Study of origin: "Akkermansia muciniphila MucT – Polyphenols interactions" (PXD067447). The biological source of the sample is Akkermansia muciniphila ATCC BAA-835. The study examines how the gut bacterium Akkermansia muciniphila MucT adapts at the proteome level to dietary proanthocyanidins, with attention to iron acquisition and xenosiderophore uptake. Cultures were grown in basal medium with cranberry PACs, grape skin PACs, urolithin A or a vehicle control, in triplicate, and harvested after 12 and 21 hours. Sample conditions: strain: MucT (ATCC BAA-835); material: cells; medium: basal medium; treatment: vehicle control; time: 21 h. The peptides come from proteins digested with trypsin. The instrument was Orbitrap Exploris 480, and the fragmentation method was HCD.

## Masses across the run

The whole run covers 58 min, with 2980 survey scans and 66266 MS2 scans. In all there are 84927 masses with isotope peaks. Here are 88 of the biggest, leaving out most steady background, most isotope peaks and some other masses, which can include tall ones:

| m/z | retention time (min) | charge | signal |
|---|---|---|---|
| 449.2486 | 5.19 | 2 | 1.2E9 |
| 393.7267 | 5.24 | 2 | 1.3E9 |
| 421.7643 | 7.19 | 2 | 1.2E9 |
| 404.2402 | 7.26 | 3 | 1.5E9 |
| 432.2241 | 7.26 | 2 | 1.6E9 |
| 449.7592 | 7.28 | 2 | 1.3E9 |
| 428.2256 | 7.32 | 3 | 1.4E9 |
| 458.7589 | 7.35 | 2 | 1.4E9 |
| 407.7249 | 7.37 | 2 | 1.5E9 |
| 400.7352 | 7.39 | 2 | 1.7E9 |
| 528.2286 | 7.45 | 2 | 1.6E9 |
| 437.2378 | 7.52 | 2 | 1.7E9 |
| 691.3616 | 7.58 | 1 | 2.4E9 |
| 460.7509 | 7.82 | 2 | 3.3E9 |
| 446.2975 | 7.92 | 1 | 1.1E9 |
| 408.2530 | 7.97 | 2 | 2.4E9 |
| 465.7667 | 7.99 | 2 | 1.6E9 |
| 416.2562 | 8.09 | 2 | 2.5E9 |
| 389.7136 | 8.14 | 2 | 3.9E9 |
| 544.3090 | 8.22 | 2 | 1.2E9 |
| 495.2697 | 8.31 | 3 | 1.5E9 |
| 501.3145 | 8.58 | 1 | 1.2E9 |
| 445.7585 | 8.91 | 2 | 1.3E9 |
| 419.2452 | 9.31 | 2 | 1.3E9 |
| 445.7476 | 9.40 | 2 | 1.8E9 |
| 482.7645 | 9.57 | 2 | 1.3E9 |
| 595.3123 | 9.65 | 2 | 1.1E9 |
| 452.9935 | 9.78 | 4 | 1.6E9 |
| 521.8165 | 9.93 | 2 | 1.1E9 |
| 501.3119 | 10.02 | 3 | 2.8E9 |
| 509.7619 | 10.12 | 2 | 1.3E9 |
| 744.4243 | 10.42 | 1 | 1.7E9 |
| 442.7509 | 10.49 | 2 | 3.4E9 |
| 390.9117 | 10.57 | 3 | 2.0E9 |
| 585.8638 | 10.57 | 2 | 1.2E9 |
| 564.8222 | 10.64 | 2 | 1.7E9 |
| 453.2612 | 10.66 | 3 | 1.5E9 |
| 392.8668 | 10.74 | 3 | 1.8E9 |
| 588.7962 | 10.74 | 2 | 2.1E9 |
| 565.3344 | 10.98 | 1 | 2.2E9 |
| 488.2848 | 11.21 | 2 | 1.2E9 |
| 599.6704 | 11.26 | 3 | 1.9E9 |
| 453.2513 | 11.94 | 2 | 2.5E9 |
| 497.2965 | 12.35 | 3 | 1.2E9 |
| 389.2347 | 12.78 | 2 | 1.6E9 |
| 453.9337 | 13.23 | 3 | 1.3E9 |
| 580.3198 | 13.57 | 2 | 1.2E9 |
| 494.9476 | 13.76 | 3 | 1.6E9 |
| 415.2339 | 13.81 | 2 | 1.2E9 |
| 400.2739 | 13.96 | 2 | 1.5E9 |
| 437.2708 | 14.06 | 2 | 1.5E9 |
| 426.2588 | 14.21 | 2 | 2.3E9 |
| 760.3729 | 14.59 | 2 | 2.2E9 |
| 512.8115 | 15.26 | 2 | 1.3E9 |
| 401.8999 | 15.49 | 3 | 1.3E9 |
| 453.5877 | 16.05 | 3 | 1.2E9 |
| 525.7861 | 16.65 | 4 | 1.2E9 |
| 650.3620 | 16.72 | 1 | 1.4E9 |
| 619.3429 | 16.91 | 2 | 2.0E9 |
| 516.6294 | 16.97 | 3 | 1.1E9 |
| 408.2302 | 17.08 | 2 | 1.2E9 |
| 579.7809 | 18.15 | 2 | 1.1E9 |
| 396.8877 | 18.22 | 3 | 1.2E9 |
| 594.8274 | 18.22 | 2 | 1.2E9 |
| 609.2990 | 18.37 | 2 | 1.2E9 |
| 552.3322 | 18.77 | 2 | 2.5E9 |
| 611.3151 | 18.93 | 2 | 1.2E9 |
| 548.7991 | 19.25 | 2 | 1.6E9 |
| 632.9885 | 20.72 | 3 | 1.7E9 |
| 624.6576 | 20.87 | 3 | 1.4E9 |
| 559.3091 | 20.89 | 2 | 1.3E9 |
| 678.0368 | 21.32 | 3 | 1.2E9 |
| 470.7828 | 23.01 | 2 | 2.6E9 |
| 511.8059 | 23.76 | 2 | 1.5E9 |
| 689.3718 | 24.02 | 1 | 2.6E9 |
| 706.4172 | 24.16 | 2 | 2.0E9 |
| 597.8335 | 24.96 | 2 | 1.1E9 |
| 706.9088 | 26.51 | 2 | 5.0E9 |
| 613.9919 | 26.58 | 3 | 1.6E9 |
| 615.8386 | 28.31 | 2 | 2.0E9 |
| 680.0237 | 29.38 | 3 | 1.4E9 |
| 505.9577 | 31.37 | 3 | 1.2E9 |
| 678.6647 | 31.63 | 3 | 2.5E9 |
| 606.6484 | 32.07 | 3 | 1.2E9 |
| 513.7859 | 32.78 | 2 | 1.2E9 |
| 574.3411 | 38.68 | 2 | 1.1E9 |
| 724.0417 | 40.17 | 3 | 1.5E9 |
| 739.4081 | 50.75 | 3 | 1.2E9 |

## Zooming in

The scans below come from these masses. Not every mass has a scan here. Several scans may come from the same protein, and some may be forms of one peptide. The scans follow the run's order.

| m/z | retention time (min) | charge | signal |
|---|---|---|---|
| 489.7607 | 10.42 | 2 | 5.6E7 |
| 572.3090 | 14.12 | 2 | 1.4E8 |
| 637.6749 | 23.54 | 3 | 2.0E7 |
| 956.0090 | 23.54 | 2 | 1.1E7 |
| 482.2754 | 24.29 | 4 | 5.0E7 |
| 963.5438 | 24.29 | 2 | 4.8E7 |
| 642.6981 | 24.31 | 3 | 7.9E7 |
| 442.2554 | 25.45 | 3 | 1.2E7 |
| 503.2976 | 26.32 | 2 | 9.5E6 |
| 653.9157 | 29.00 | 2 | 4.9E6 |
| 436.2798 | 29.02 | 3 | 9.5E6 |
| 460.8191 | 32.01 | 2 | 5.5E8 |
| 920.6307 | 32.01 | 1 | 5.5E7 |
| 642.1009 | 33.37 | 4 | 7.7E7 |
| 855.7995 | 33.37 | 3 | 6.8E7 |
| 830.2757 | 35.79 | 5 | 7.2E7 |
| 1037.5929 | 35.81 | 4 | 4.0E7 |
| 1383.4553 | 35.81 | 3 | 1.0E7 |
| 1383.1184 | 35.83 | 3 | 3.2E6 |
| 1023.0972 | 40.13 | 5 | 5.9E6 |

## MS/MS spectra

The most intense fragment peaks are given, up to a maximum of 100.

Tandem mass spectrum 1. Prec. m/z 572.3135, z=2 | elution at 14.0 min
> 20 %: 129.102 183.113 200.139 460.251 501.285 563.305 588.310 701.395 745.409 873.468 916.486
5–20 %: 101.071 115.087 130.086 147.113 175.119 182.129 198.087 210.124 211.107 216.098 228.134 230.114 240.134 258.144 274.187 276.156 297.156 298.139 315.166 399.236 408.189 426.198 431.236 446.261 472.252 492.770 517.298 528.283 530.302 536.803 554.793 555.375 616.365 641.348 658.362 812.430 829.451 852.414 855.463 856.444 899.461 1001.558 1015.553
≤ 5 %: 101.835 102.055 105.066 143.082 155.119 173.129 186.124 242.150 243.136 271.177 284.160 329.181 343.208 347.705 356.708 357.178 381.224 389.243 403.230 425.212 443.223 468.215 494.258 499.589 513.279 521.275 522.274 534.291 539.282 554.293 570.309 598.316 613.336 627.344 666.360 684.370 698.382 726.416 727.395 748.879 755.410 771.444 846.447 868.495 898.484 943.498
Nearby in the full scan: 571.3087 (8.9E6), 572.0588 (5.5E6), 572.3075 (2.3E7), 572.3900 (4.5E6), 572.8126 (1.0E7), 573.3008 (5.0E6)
Proposed peptide: QVSQLQGEVR [confident]
Source protein: Uncharacterized protein (Amuc_1426, B2UKX5)
Ions assigned: 175.119 = y1+; 274.187 = y2+; 403.230 = y3+; 460.251 = y4+; 588.310 = y5+; 701.395 = y6+; 829.451 = y7+; 916.486 = y8+; 1015.553 = y9+; 228.134 = b2+; 315.166 = b3+; 443.223 = b4+; 684.370 = b6+; 812.430 = y7-NH3+; 899.461 = y8-NH3+; 210.124 = b2-H2O+; 211.107 = b2-NH3+; 297.156 = b3-H2O+; 298.139 = b3-NH3+; 425.212 = b4-H2O+; 426.198 = b4-NH3+; 539.282 = b5-NH3+; 666.360 = b6-H2O+; 852.414 = b8-H2O+; 101.071 = a1+; 200.139 = a2+; 563.305 = precursor-H2O++; 198.087 = int SQ-H2O; 216.098 = int SQ; 242.150 = int QL; 329.181 = int SQL; 102.055 = immonium E

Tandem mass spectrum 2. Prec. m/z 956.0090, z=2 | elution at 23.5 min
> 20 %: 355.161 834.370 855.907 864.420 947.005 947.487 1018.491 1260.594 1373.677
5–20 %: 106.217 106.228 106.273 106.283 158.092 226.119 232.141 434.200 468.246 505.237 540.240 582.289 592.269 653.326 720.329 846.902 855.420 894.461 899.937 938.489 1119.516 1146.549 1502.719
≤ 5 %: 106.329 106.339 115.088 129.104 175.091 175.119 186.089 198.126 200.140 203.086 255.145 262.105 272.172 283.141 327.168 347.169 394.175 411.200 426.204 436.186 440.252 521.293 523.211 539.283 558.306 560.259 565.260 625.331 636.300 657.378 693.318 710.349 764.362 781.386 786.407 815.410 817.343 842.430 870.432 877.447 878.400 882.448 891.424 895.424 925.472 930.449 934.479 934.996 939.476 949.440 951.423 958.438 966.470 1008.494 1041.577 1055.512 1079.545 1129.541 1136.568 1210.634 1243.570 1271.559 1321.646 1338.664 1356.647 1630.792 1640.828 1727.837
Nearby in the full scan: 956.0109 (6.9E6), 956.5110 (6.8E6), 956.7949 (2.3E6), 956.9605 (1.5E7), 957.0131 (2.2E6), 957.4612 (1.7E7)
Proposed peptide: QVSQLQGEVREVASQPR [probable]
Source protein: Uncharacterized protein (Amuc_1426, B2UKX5)
Ions assigned: 175.119 = y1+; 272.172 = y2+; 558.306 = y5+; 657.378 = y6+; 786.407 = y7+; 1041.577 = y9+; 521.293 = y9++; 842.430 = y15++; 870.432 = b8+; 158.092 = y1-NH3+; 255.145 = y2-NH3+; 925.472 = y8-NH3+; 1210.634 = y11-NH3+; 1338.664 = y12-NH3+; 426.204 = b4-NH3+; 539.283 = b5-NH3+; 200.140 = a2+; 947.005 = precursor-H2O++; 947.487 = precursor-NH3++
Another precursor seems to contribute: NAPQEINQAINQSASDGR, charge 2, m/z 956.96; its peaks: 186.089 = b2+; 232.141 = y2+; 283.141 = b3+; 347.169 = y3+; 411.200 = b4+; 434.200 = y4+; 505.237 = y5+; 540.240 = b5+; 592.269 = y6+; 653.326 = b6+; 720.329 = y7+; 834.370 = y8+; 895.424 = b8+; 966.470 = b9+; 1018.491 = y10+; 1079.545 = b10+; 1146.549 = y11+; 1260.594 = y12+; 1321.646 = b12+; 1373.677 = y13+; 1502.719 = y14+; 1727.837 = y16+

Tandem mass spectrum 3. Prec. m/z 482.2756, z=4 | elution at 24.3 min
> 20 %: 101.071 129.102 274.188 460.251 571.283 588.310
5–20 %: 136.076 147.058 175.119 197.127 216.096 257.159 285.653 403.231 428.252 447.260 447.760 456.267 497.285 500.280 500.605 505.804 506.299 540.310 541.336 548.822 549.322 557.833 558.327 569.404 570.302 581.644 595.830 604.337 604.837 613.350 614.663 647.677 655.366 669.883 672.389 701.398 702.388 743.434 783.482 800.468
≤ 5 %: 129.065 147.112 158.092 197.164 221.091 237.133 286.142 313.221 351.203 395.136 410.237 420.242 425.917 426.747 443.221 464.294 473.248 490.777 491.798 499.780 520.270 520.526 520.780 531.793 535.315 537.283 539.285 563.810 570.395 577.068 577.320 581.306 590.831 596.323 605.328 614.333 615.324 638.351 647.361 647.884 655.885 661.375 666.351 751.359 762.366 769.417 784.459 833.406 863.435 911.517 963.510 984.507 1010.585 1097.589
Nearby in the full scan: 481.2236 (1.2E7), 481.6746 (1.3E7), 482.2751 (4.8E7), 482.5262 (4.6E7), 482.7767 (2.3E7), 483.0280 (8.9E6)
Against scan 1, the neutral mass is about 782.46 Da heavier. Shared peaks include scan 1's y1+, y2+, y3+, y4+, y5+ and y6+. Moved by the same mass: scan 1's b2+ to 1010.585 (b9+ here).
Proposed peptide: KIADLNKQVSQLQGEVR [confident]
Source protein: Uncharacterized protein (Amuc_1426, B2UKX5)
Ions assigned: 175.119 = y1+; 274.188 = y2+; 403.231 = y3+; 460.251 = y4+; 588.310 = y5+; 701.398 = y6+; 351.203 = y6++; 500.280 = y13+++; 313.221 = b3+; 428.252 = b4+; 541.336 = b5+; 655.366 = b6+; 783.482 = b7+; 911.517 = b8+; 456.267 = b8++; 1010.585 = b9+; 505.804 = b9++; 549.322 = b10++; 613.350 = b11++; 669.883 = b12++; 158.092 = y1-NH3+; 257.159 = y2-NH3+; 443.221 = y4-NH3+; 570.302 = y5-H2O+; 571.283 = y5-NH3+; 285.653 = y5-H2O++; 286.142 = y5-NH3++; 410.237 = b4-H2O+; 638.351 = b6-NH3+; 447.260 = b8-H2O++; 447.760 = b8-NH3++; 497.285 = b9-NH3++; 540.310 = b10-H2O++; 604.337 = b11-H2O++; 604.837 = b11-NH3++; 661.375 = b12-NH3++; 216.096 = int SQ; 101.071 = immonium Q

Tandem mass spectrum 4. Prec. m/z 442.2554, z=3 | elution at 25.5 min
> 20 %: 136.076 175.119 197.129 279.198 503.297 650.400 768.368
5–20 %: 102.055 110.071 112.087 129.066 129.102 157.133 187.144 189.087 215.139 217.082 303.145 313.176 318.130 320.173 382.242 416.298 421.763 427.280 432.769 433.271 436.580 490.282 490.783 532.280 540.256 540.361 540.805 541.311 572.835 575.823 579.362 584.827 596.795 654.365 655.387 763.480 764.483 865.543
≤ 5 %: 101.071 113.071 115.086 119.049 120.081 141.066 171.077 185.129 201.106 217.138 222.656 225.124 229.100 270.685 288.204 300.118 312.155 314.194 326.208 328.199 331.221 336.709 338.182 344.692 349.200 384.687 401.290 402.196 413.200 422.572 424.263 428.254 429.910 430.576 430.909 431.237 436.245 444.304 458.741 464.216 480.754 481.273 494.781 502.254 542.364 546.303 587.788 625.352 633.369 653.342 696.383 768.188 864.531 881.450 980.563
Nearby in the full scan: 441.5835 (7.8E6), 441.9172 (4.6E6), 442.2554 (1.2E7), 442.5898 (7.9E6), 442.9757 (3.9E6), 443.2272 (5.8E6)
Proposed peptide: YRYGIDLLRR [confident]
Source protein: RNA polymerase, sigma-24 subunit, ECF subfamily (Amuc_1842, B2UN48)
Ions assigned: 175.119 = y1+; 331.221 = y2+; 444.304 = y3+; 222.656 = y3++; 279.198 = y4++; 336.709 = y5++; 421.763 = y7++; 503.297 = y8++; 320.173 = b2+; 540.256 = b4+; 653.342 = b5+; 768.368 = b6+; 384.687 = b6++; 881.450 = b7+; 575.823 = b9++; 314.194 = y2-NH3+; 427.280 = y3-NH3+; 540.361 = y4-NH3+; 270.685 = y4-NH3++; 655.387 = y5-NH3+; 328.199 = y5-NH3++; 494.781 = y8-NH3++; 572.835 = y9-NH3++; 303.145 = b2-NH3+; 436.245 = precursor-H2O+++; 436.580 = precursor-NH3+++; 112.087 = immonium R-NH3; 136.076 = immonium Y

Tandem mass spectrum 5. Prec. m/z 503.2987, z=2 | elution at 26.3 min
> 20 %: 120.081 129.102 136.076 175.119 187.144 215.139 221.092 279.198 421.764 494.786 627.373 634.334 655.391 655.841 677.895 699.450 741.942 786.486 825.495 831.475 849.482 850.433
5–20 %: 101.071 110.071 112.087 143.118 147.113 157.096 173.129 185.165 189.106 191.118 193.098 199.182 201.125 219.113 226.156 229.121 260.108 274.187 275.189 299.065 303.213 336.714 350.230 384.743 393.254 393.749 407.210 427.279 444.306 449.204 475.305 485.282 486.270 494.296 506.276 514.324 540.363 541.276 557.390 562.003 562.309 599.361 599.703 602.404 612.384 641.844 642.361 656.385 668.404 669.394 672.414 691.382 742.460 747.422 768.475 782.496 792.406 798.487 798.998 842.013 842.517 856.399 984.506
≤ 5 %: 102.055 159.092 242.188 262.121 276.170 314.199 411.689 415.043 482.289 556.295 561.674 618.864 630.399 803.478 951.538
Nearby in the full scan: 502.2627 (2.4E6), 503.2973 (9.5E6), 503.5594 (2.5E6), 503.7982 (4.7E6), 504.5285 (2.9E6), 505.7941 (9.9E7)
Compared with scan 4, this peptide measures about 319.16 Da lighter. The peaks in common include scan 4's y1+, y3+, y4++, y5++ and y7++. Shifted by that mass: scan 4's b4+ to 221.092 (b2+ here), b6+ to 449.204 (b4+ here).
Proposed peptide: YGIDLLRR [confident]
Source protein: RNA polymerase, sigma-24 subunit, ECF subfamily (Amuc_1842, B2UN48)
Ions assigned: 175.119 = y1+; 444.306 = y3+; 557.390 = y4+; 279.198 = y4++; 672.414 = y5+; 336.714 = y5++; 393.254 = y6++; 842.517 = y7+; 421.764 = y7++; 221.092 = b2+; 449.204 = b4+; 831.475 = b7+; 427.279 = y3-NH3+; 540.363 = y4-NH3+; 655.391 = y5-NH3+; 768.475 = y6-NH3+; 384.743 = y6-NH3++; 825.495 = y7-NH3+; 193.098 = a2+; 803.478 = a7+; 494.296 = precursor-H2O++; 494.786 = precursor-NH3++; 112.087 = immonium R-NH3; 136.076 = immonium Y

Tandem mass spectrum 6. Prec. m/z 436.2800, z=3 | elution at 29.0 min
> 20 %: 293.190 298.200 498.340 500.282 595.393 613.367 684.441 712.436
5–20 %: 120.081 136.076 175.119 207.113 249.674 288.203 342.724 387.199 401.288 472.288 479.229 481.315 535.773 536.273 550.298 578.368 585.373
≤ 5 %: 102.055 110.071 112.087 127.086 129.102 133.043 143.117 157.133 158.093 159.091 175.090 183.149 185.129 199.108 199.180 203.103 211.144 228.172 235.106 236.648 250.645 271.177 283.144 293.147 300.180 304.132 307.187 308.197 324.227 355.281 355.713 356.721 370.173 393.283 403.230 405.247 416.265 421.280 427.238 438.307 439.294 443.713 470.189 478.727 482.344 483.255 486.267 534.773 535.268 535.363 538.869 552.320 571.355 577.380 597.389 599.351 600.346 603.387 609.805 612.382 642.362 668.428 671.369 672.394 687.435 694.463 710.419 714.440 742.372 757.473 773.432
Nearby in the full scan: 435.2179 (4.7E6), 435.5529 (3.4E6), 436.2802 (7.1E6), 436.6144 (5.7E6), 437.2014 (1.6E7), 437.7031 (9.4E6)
Proposed peptide: TERIIVPPIIR [confident]
Source protein: Uncharacterized protein (Amuc_1426, B2UKX5)
Ions assigned: 175.119 = y1+; 288.203 = y2+; 401.288 = y3+; 498.340 = y4+; 249.674 = y4++; 595.393 = y5+; 298.200 = y5++; 694.463 = y6+; 538.869 = y9++; 603.387 = y10++; 387.199 = b3+; 500.282 = b4+; 250.645 = b4++; 613.367 = b5+; 307.187 = b5++; 712.436 = b6+; 356.721 = b6++; 405.247 = b7++; 158.093 = y1-NH3+; 271.177 = y2-NH3+; 481.315 = y4-NH3+; 578.368 = y5-NH3+; 370.173 = b3-NH3+; 483.255 = b4-NH3+; 203.103 = a2+; 472.288 = a4+; 585.373 = a5+; 684.441 = a6+; 183.149 = int PI-CO; 211.144 = int PI; 308.197 = int PPI; 324.227 = int PII; 421.280 = int PPII; 482.344 = int RIIV; 102.055 = immonium E; 112.087 = immonium R-NH3

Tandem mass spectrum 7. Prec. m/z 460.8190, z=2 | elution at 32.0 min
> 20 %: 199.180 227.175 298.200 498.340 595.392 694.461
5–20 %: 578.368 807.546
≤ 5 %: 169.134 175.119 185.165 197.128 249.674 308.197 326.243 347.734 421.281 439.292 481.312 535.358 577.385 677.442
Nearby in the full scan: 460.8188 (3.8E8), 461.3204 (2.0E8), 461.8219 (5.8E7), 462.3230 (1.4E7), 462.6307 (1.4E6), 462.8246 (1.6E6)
Compared with scan 6, this peptide measures about 386.19 Da lighter. The peaks in common include that scan's y1+, y4+, y4++, y5+, y5++ and y6+. Moved by the same mass: scan 6's b5+ to 227.175 (b2+ here), b6+ to 326.243 (b3+ here).
Proposed peptide: IIVPPIIR [confident]
Source protein: Uncharacterized protein (Amuc_1426, B2UKX5)
Ions assigned: 175.119 = y1+; 498.340 = y4+; 249.674 = y4++; 595.392 = y5+; 298.200 = y5++; 694.461 = y6+; 347.734 = y6++; 807.546 = y7+; 227.175 = b2+; 326.243 = b3+; 481.312 = y4-NH3+; 578.368 = y5-NH3+; 199.180 = a2+; 169.134 = int VP-CO; 197.128 = int VP; 308.197 = int PPI; 421.281 = int PPII

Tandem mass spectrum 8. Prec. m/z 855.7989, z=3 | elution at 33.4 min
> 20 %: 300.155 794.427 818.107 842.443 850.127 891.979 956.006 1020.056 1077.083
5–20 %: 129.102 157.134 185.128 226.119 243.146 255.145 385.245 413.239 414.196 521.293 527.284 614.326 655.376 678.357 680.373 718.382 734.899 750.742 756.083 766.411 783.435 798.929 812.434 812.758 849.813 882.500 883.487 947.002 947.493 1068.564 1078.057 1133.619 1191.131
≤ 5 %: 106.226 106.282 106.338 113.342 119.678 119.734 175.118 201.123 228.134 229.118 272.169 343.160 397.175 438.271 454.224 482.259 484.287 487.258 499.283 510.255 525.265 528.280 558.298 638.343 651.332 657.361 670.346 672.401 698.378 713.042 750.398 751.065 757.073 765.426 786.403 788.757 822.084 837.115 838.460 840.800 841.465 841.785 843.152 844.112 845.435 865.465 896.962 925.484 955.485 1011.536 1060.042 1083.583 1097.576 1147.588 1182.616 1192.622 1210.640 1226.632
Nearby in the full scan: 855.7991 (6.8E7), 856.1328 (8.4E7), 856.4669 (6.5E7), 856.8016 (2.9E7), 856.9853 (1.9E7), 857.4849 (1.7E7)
Compared with scan 2, this peptide measures about 654.37 Da heavier. Shared peaks include scan 2's y1+, y2+, y5+, y7+, y9++ and y15++.
Proposed peptide: IADLNKQVSQLQGEVREVASQPR [confident]
Source protein: Uncharacterized protein (Amuc_1426, B2UKX5)
Ions assigned: 175.118 = y1+; 272.169 = y2+; 487.258 = y4+; 558.298 = y5+; 657.361 = y6+; 786.403 = y7+; 521.293 = y9++; 614.326 = y11++; 678.357 = y12++; 734.899 = y13++; 798.929 = y14++; 842.443 = y15++; 891.979 = y16++; 956.006 = y17++; 1020.056 = y18++; 1077.083 = y19++; 1133.619 = y20++; 756.083 = y20+++; 1191.131 = y21++; 794.427 = y21+++; 1226.632 = y22++; 818.107 = y22+++; 185.128 = b2+; 300.155 = b3+; 413.239 = b4+; 527.284 = b5+; 655.376 = b6+; 783.435 = b7+; 882.500 = b8+; 1097.576 = b10+; 698.378 = b13++; 812.434 = b15++; 1083.583 = b20++; 1147.588 = b21++; 255.145 = y2-NH3+; 925.484 = y8-NH3+; 1210.640 = y11-NH3+; 947.002 = y17-H2O++; 947.493 = y17-NH3++; 1011.536 = y18-NH3++; 1068.564 = y19-NH3++; 1182.616 = y21-NH3++; 510.255 = b5-NH3+; 638.343 = b6-NH3+; 765.426 = b7-H2O+; 766.411 = b7-NH3+; 865.465 = b8-NH3+; 157.134 = a2+; 385.245 = a4+; 850.127 = precursor-NH3+++; 201.123 = int DL-CO; 226.119 = int QP; 228.134 = int LN; 229.118 = int DL; 243.146 = int NK; 343.160 = int DLN; 414.196 = int ADLN; 484.287 = int LNKQ

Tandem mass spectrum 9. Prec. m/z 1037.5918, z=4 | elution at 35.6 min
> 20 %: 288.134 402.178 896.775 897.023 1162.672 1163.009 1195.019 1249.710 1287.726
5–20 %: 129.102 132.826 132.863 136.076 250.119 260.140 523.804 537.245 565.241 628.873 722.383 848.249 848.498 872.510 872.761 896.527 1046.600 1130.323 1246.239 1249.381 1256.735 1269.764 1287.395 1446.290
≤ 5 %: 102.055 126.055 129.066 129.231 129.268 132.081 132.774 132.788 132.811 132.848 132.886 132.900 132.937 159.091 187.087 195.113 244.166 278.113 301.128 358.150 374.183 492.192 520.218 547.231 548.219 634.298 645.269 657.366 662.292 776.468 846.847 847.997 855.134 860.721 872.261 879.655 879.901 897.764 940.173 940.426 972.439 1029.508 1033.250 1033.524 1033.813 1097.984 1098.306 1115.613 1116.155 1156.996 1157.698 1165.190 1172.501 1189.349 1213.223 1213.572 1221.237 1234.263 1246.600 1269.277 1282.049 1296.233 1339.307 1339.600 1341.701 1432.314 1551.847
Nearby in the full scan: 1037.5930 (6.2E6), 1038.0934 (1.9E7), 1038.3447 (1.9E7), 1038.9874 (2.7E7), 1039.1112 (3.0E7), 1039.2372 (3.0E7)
Proposed peptide: TWNYPPPPVIIRPQPPPPRPVPPSPIPLPVKPSLYRS [probable]
Source protein: Uncharacterized protein (Amuc_1426, B2UKX5)
Ions assigned: 722.383 = y6+; 1046.600 = y9+; 523.804 = y9++; 1256.735 = y11+; 628.873 = y11++; 1097.984 = y30+++; 1130.323 = y31+++; 1162.672 = y32+++; 1195.019 = y33+++; 1249.381 = y34+++; 1287.395 = y35+++; 288.134 = b2+; 402.178 = b3+; 565.241 = b4+; 662.292 = b5+; 1446.290 = b26++; 547.231 = b4-H2O+; 548.219 = b4-NH3+; 645.269 = b5-NH3+; 260.140 = a2+; 374.183 = a3+; 537.245 = a4+; 634.298 = a5+; 195.113 = int PP; 250.119 = int NY-CO; 278.113 = int NY; 301.128 = int WN; 136.076 = immonium Y; 159.091 = immonium W; 1163.009 = y32+++ M+1; 1249.710 = y34+++ M+1; 1287.726 = y35+++ M+1

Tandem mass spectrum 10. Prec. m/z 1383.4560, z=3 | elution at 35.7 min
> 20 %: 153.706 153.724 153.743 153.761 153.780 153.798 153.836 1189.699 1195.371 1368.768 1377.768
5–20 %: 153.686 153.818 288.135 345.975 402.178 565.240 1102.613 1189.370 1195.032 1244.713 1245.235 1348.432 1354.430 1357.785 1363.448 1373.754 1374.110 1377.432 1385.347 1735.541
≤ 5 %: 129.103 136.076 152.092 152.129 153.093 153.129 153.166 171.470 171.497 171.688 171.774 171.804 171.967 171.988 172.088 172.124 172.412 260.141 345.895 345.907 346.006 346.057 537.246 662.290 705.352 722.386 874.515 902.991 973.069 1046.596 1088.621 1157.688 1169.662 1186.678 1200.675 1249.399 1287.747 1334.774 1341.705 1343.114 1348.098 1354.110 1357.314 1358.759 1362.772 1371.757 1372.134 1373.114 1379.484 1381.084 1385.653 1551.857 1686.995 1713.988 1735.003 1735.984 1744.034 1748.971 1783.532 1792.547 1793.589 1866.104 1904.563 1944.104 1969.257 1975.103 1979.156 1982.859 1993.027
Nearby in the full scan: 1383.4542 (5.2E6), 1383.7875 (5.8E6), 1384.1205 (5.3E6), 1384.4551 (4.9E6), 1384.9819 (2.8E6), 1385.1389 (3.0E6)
Proposed peptide: TWNYPPPPVIIRPQPPPPRPVPPSPIPLPVKPSLYRS picked at isotope +1 [unlikely]
Source protein: Uncharacterized protein (Amuc_1426, B2UKX5), if the peptide is right
Ions assigned: 722.386 = y6+; 1046.596 = y9+; 874.515 = y16++; 1244.713 = y23++; 1249.399 = y34+++; 288.135 = b2+; 402.178 = b3+; 565.240 = b4+; 662.290 = b5+; 1102.613 = b19++; 1200.675 = b21++; 705.352 = y6-NH3+; 1735.003 = y32-NH3++; 1783.532 = y33-NH3++; 260.141 = a2+; 537.246 = a4+; 1377.432 = precursor-NH3+++; 136.076 = immonium Y; 1377.768 = precursor-NH3+++ M+1

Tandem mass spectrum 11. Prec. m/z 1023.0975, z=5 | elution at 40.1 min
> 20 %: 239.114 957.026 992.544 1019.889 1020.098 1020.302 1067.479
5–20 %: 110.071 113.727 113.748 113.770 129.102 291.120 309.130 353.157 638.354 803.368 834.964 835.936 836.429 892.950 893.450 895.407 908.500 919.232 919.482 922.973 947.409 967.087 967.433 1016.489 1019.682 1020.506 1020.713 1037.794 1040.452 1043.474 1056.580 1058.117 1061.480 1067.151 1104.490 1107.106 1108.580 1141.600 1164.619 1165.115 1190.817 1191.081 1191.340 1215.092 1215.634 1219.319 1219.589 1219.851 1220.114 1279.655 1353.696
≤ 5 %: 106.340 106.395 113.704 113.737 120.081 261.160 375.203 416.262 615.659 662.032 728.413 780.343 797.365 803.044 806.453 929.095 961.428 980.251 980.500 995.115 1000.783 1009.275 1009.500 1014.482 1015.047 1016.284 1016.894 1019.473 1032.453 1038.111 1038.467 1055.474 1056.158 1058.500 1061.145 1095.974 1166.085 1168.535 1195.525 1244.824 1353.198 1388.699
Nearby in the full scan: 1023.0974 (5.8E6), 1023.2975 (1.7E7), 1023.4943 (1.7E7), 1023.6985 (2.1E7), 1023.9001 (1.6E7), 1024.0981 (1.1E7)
Proposed peptide: no reliable match

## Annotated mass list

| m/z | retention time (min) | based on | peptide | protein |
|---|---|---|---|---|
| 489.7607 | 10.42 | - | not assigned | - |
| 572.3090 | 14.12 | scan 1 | QVSQLQGEVR | Uncharacterized protein (B2UKX5) |
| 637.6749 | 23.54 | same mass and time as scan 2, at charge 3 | QVSQLQGEVREVASQPR | Uncharacterized protein (B2UKX5) |
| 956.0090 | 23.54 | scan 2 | QVSQLQGEVREVASQPR | Uncharacterized protein (B2UKX5) |
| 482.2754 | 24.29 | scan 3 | KIADLNKQVSQLQGEVR | Uncharacterized protein (B2UKX5) |
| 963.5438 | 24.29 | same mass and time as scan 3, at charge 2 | KIADLNKQVSQLQGEVR | Uncharacterized protein (B2UKX5) |
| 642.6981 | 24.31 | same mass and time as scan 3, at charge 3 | KIADLNKQVSQLQGEVR | Uncharacterized protein (B2UKX5) |
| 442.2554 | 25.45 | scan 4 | YRYGIDLLRR | RNA polymerase, sigma-24 subunit, ECF subfamily (B2UN48) |
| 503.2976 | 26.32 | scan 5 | YGIDLLRR | RNA polymerase, sigma-24 subunit, ECF subfamily (B2UN48) |
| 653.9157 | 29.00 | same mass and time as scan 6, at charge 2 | TERIIVPPIIR | Uncharacterized protein (B2UKX5) |
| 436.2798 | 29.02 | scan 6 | TERIIVPPIIR | Uncharacterized protein (B2UKX5) |
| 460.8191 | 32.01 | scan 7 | IIVPPIIR | Uncharacterized protein (B2UKX5) |
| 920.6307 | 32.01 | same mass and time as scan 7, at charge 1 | IIVPPIIR | Uncharacterized protein (B2UKX5) |
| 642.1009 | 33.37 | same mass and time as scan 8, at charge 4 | IADLNKQVSQLQGEVREVASQPR | Uncharacterized protein (B2UKX5) |
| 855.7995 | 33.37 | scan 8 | IADLNKQVSQLQGEVREVASQPR | Uncharacterized protein (B2UKX5) |
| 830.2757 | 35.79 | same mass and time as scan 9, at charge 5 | TWNYPPPPVIIRPQPPPPRPVPPSPIPLPVKPSLYRS | Uncharacterized protein (B2UKX5) |
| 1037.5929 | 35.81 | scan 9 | TWNYPPPPVIIRPQPPPPRPVPPSPIPLPVKPSLYRS | Uncharacterized protein (B2UKX5) |
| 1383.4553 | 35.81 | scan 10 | TWNYPPPPVIIRPQPPPPRPVPPSPIPLPVKPSLYRS picked at isotope +1 (only a guess) | Uncharacterized protein (B2UKX5), if the peptide is right |
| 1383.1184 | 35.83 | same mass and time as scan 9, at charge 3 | TWNYPPPPVIIRPQPPPPRPVPPSPIPLPVKPSLYRS | Uncharacterized protein (B2UKX5) |
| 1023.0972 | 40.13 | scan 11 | not assigned | - |

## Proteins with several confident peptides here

- Scans 1, 2, 3, 6, 7, 8 and 9: 7 peptides of Uncharacterized protein (Amuc_1426, B2UKX5). These scans cover residues 206-277 of its 277 residues. Scan 10 may belong here too.
- Scans 4 and 5: 2 peptides of RNA polymerase, sigma-24 subunit, ECF subfamily (Amuc_1842, B2UN48). These scans cover residues 186-195 of its 204 residues.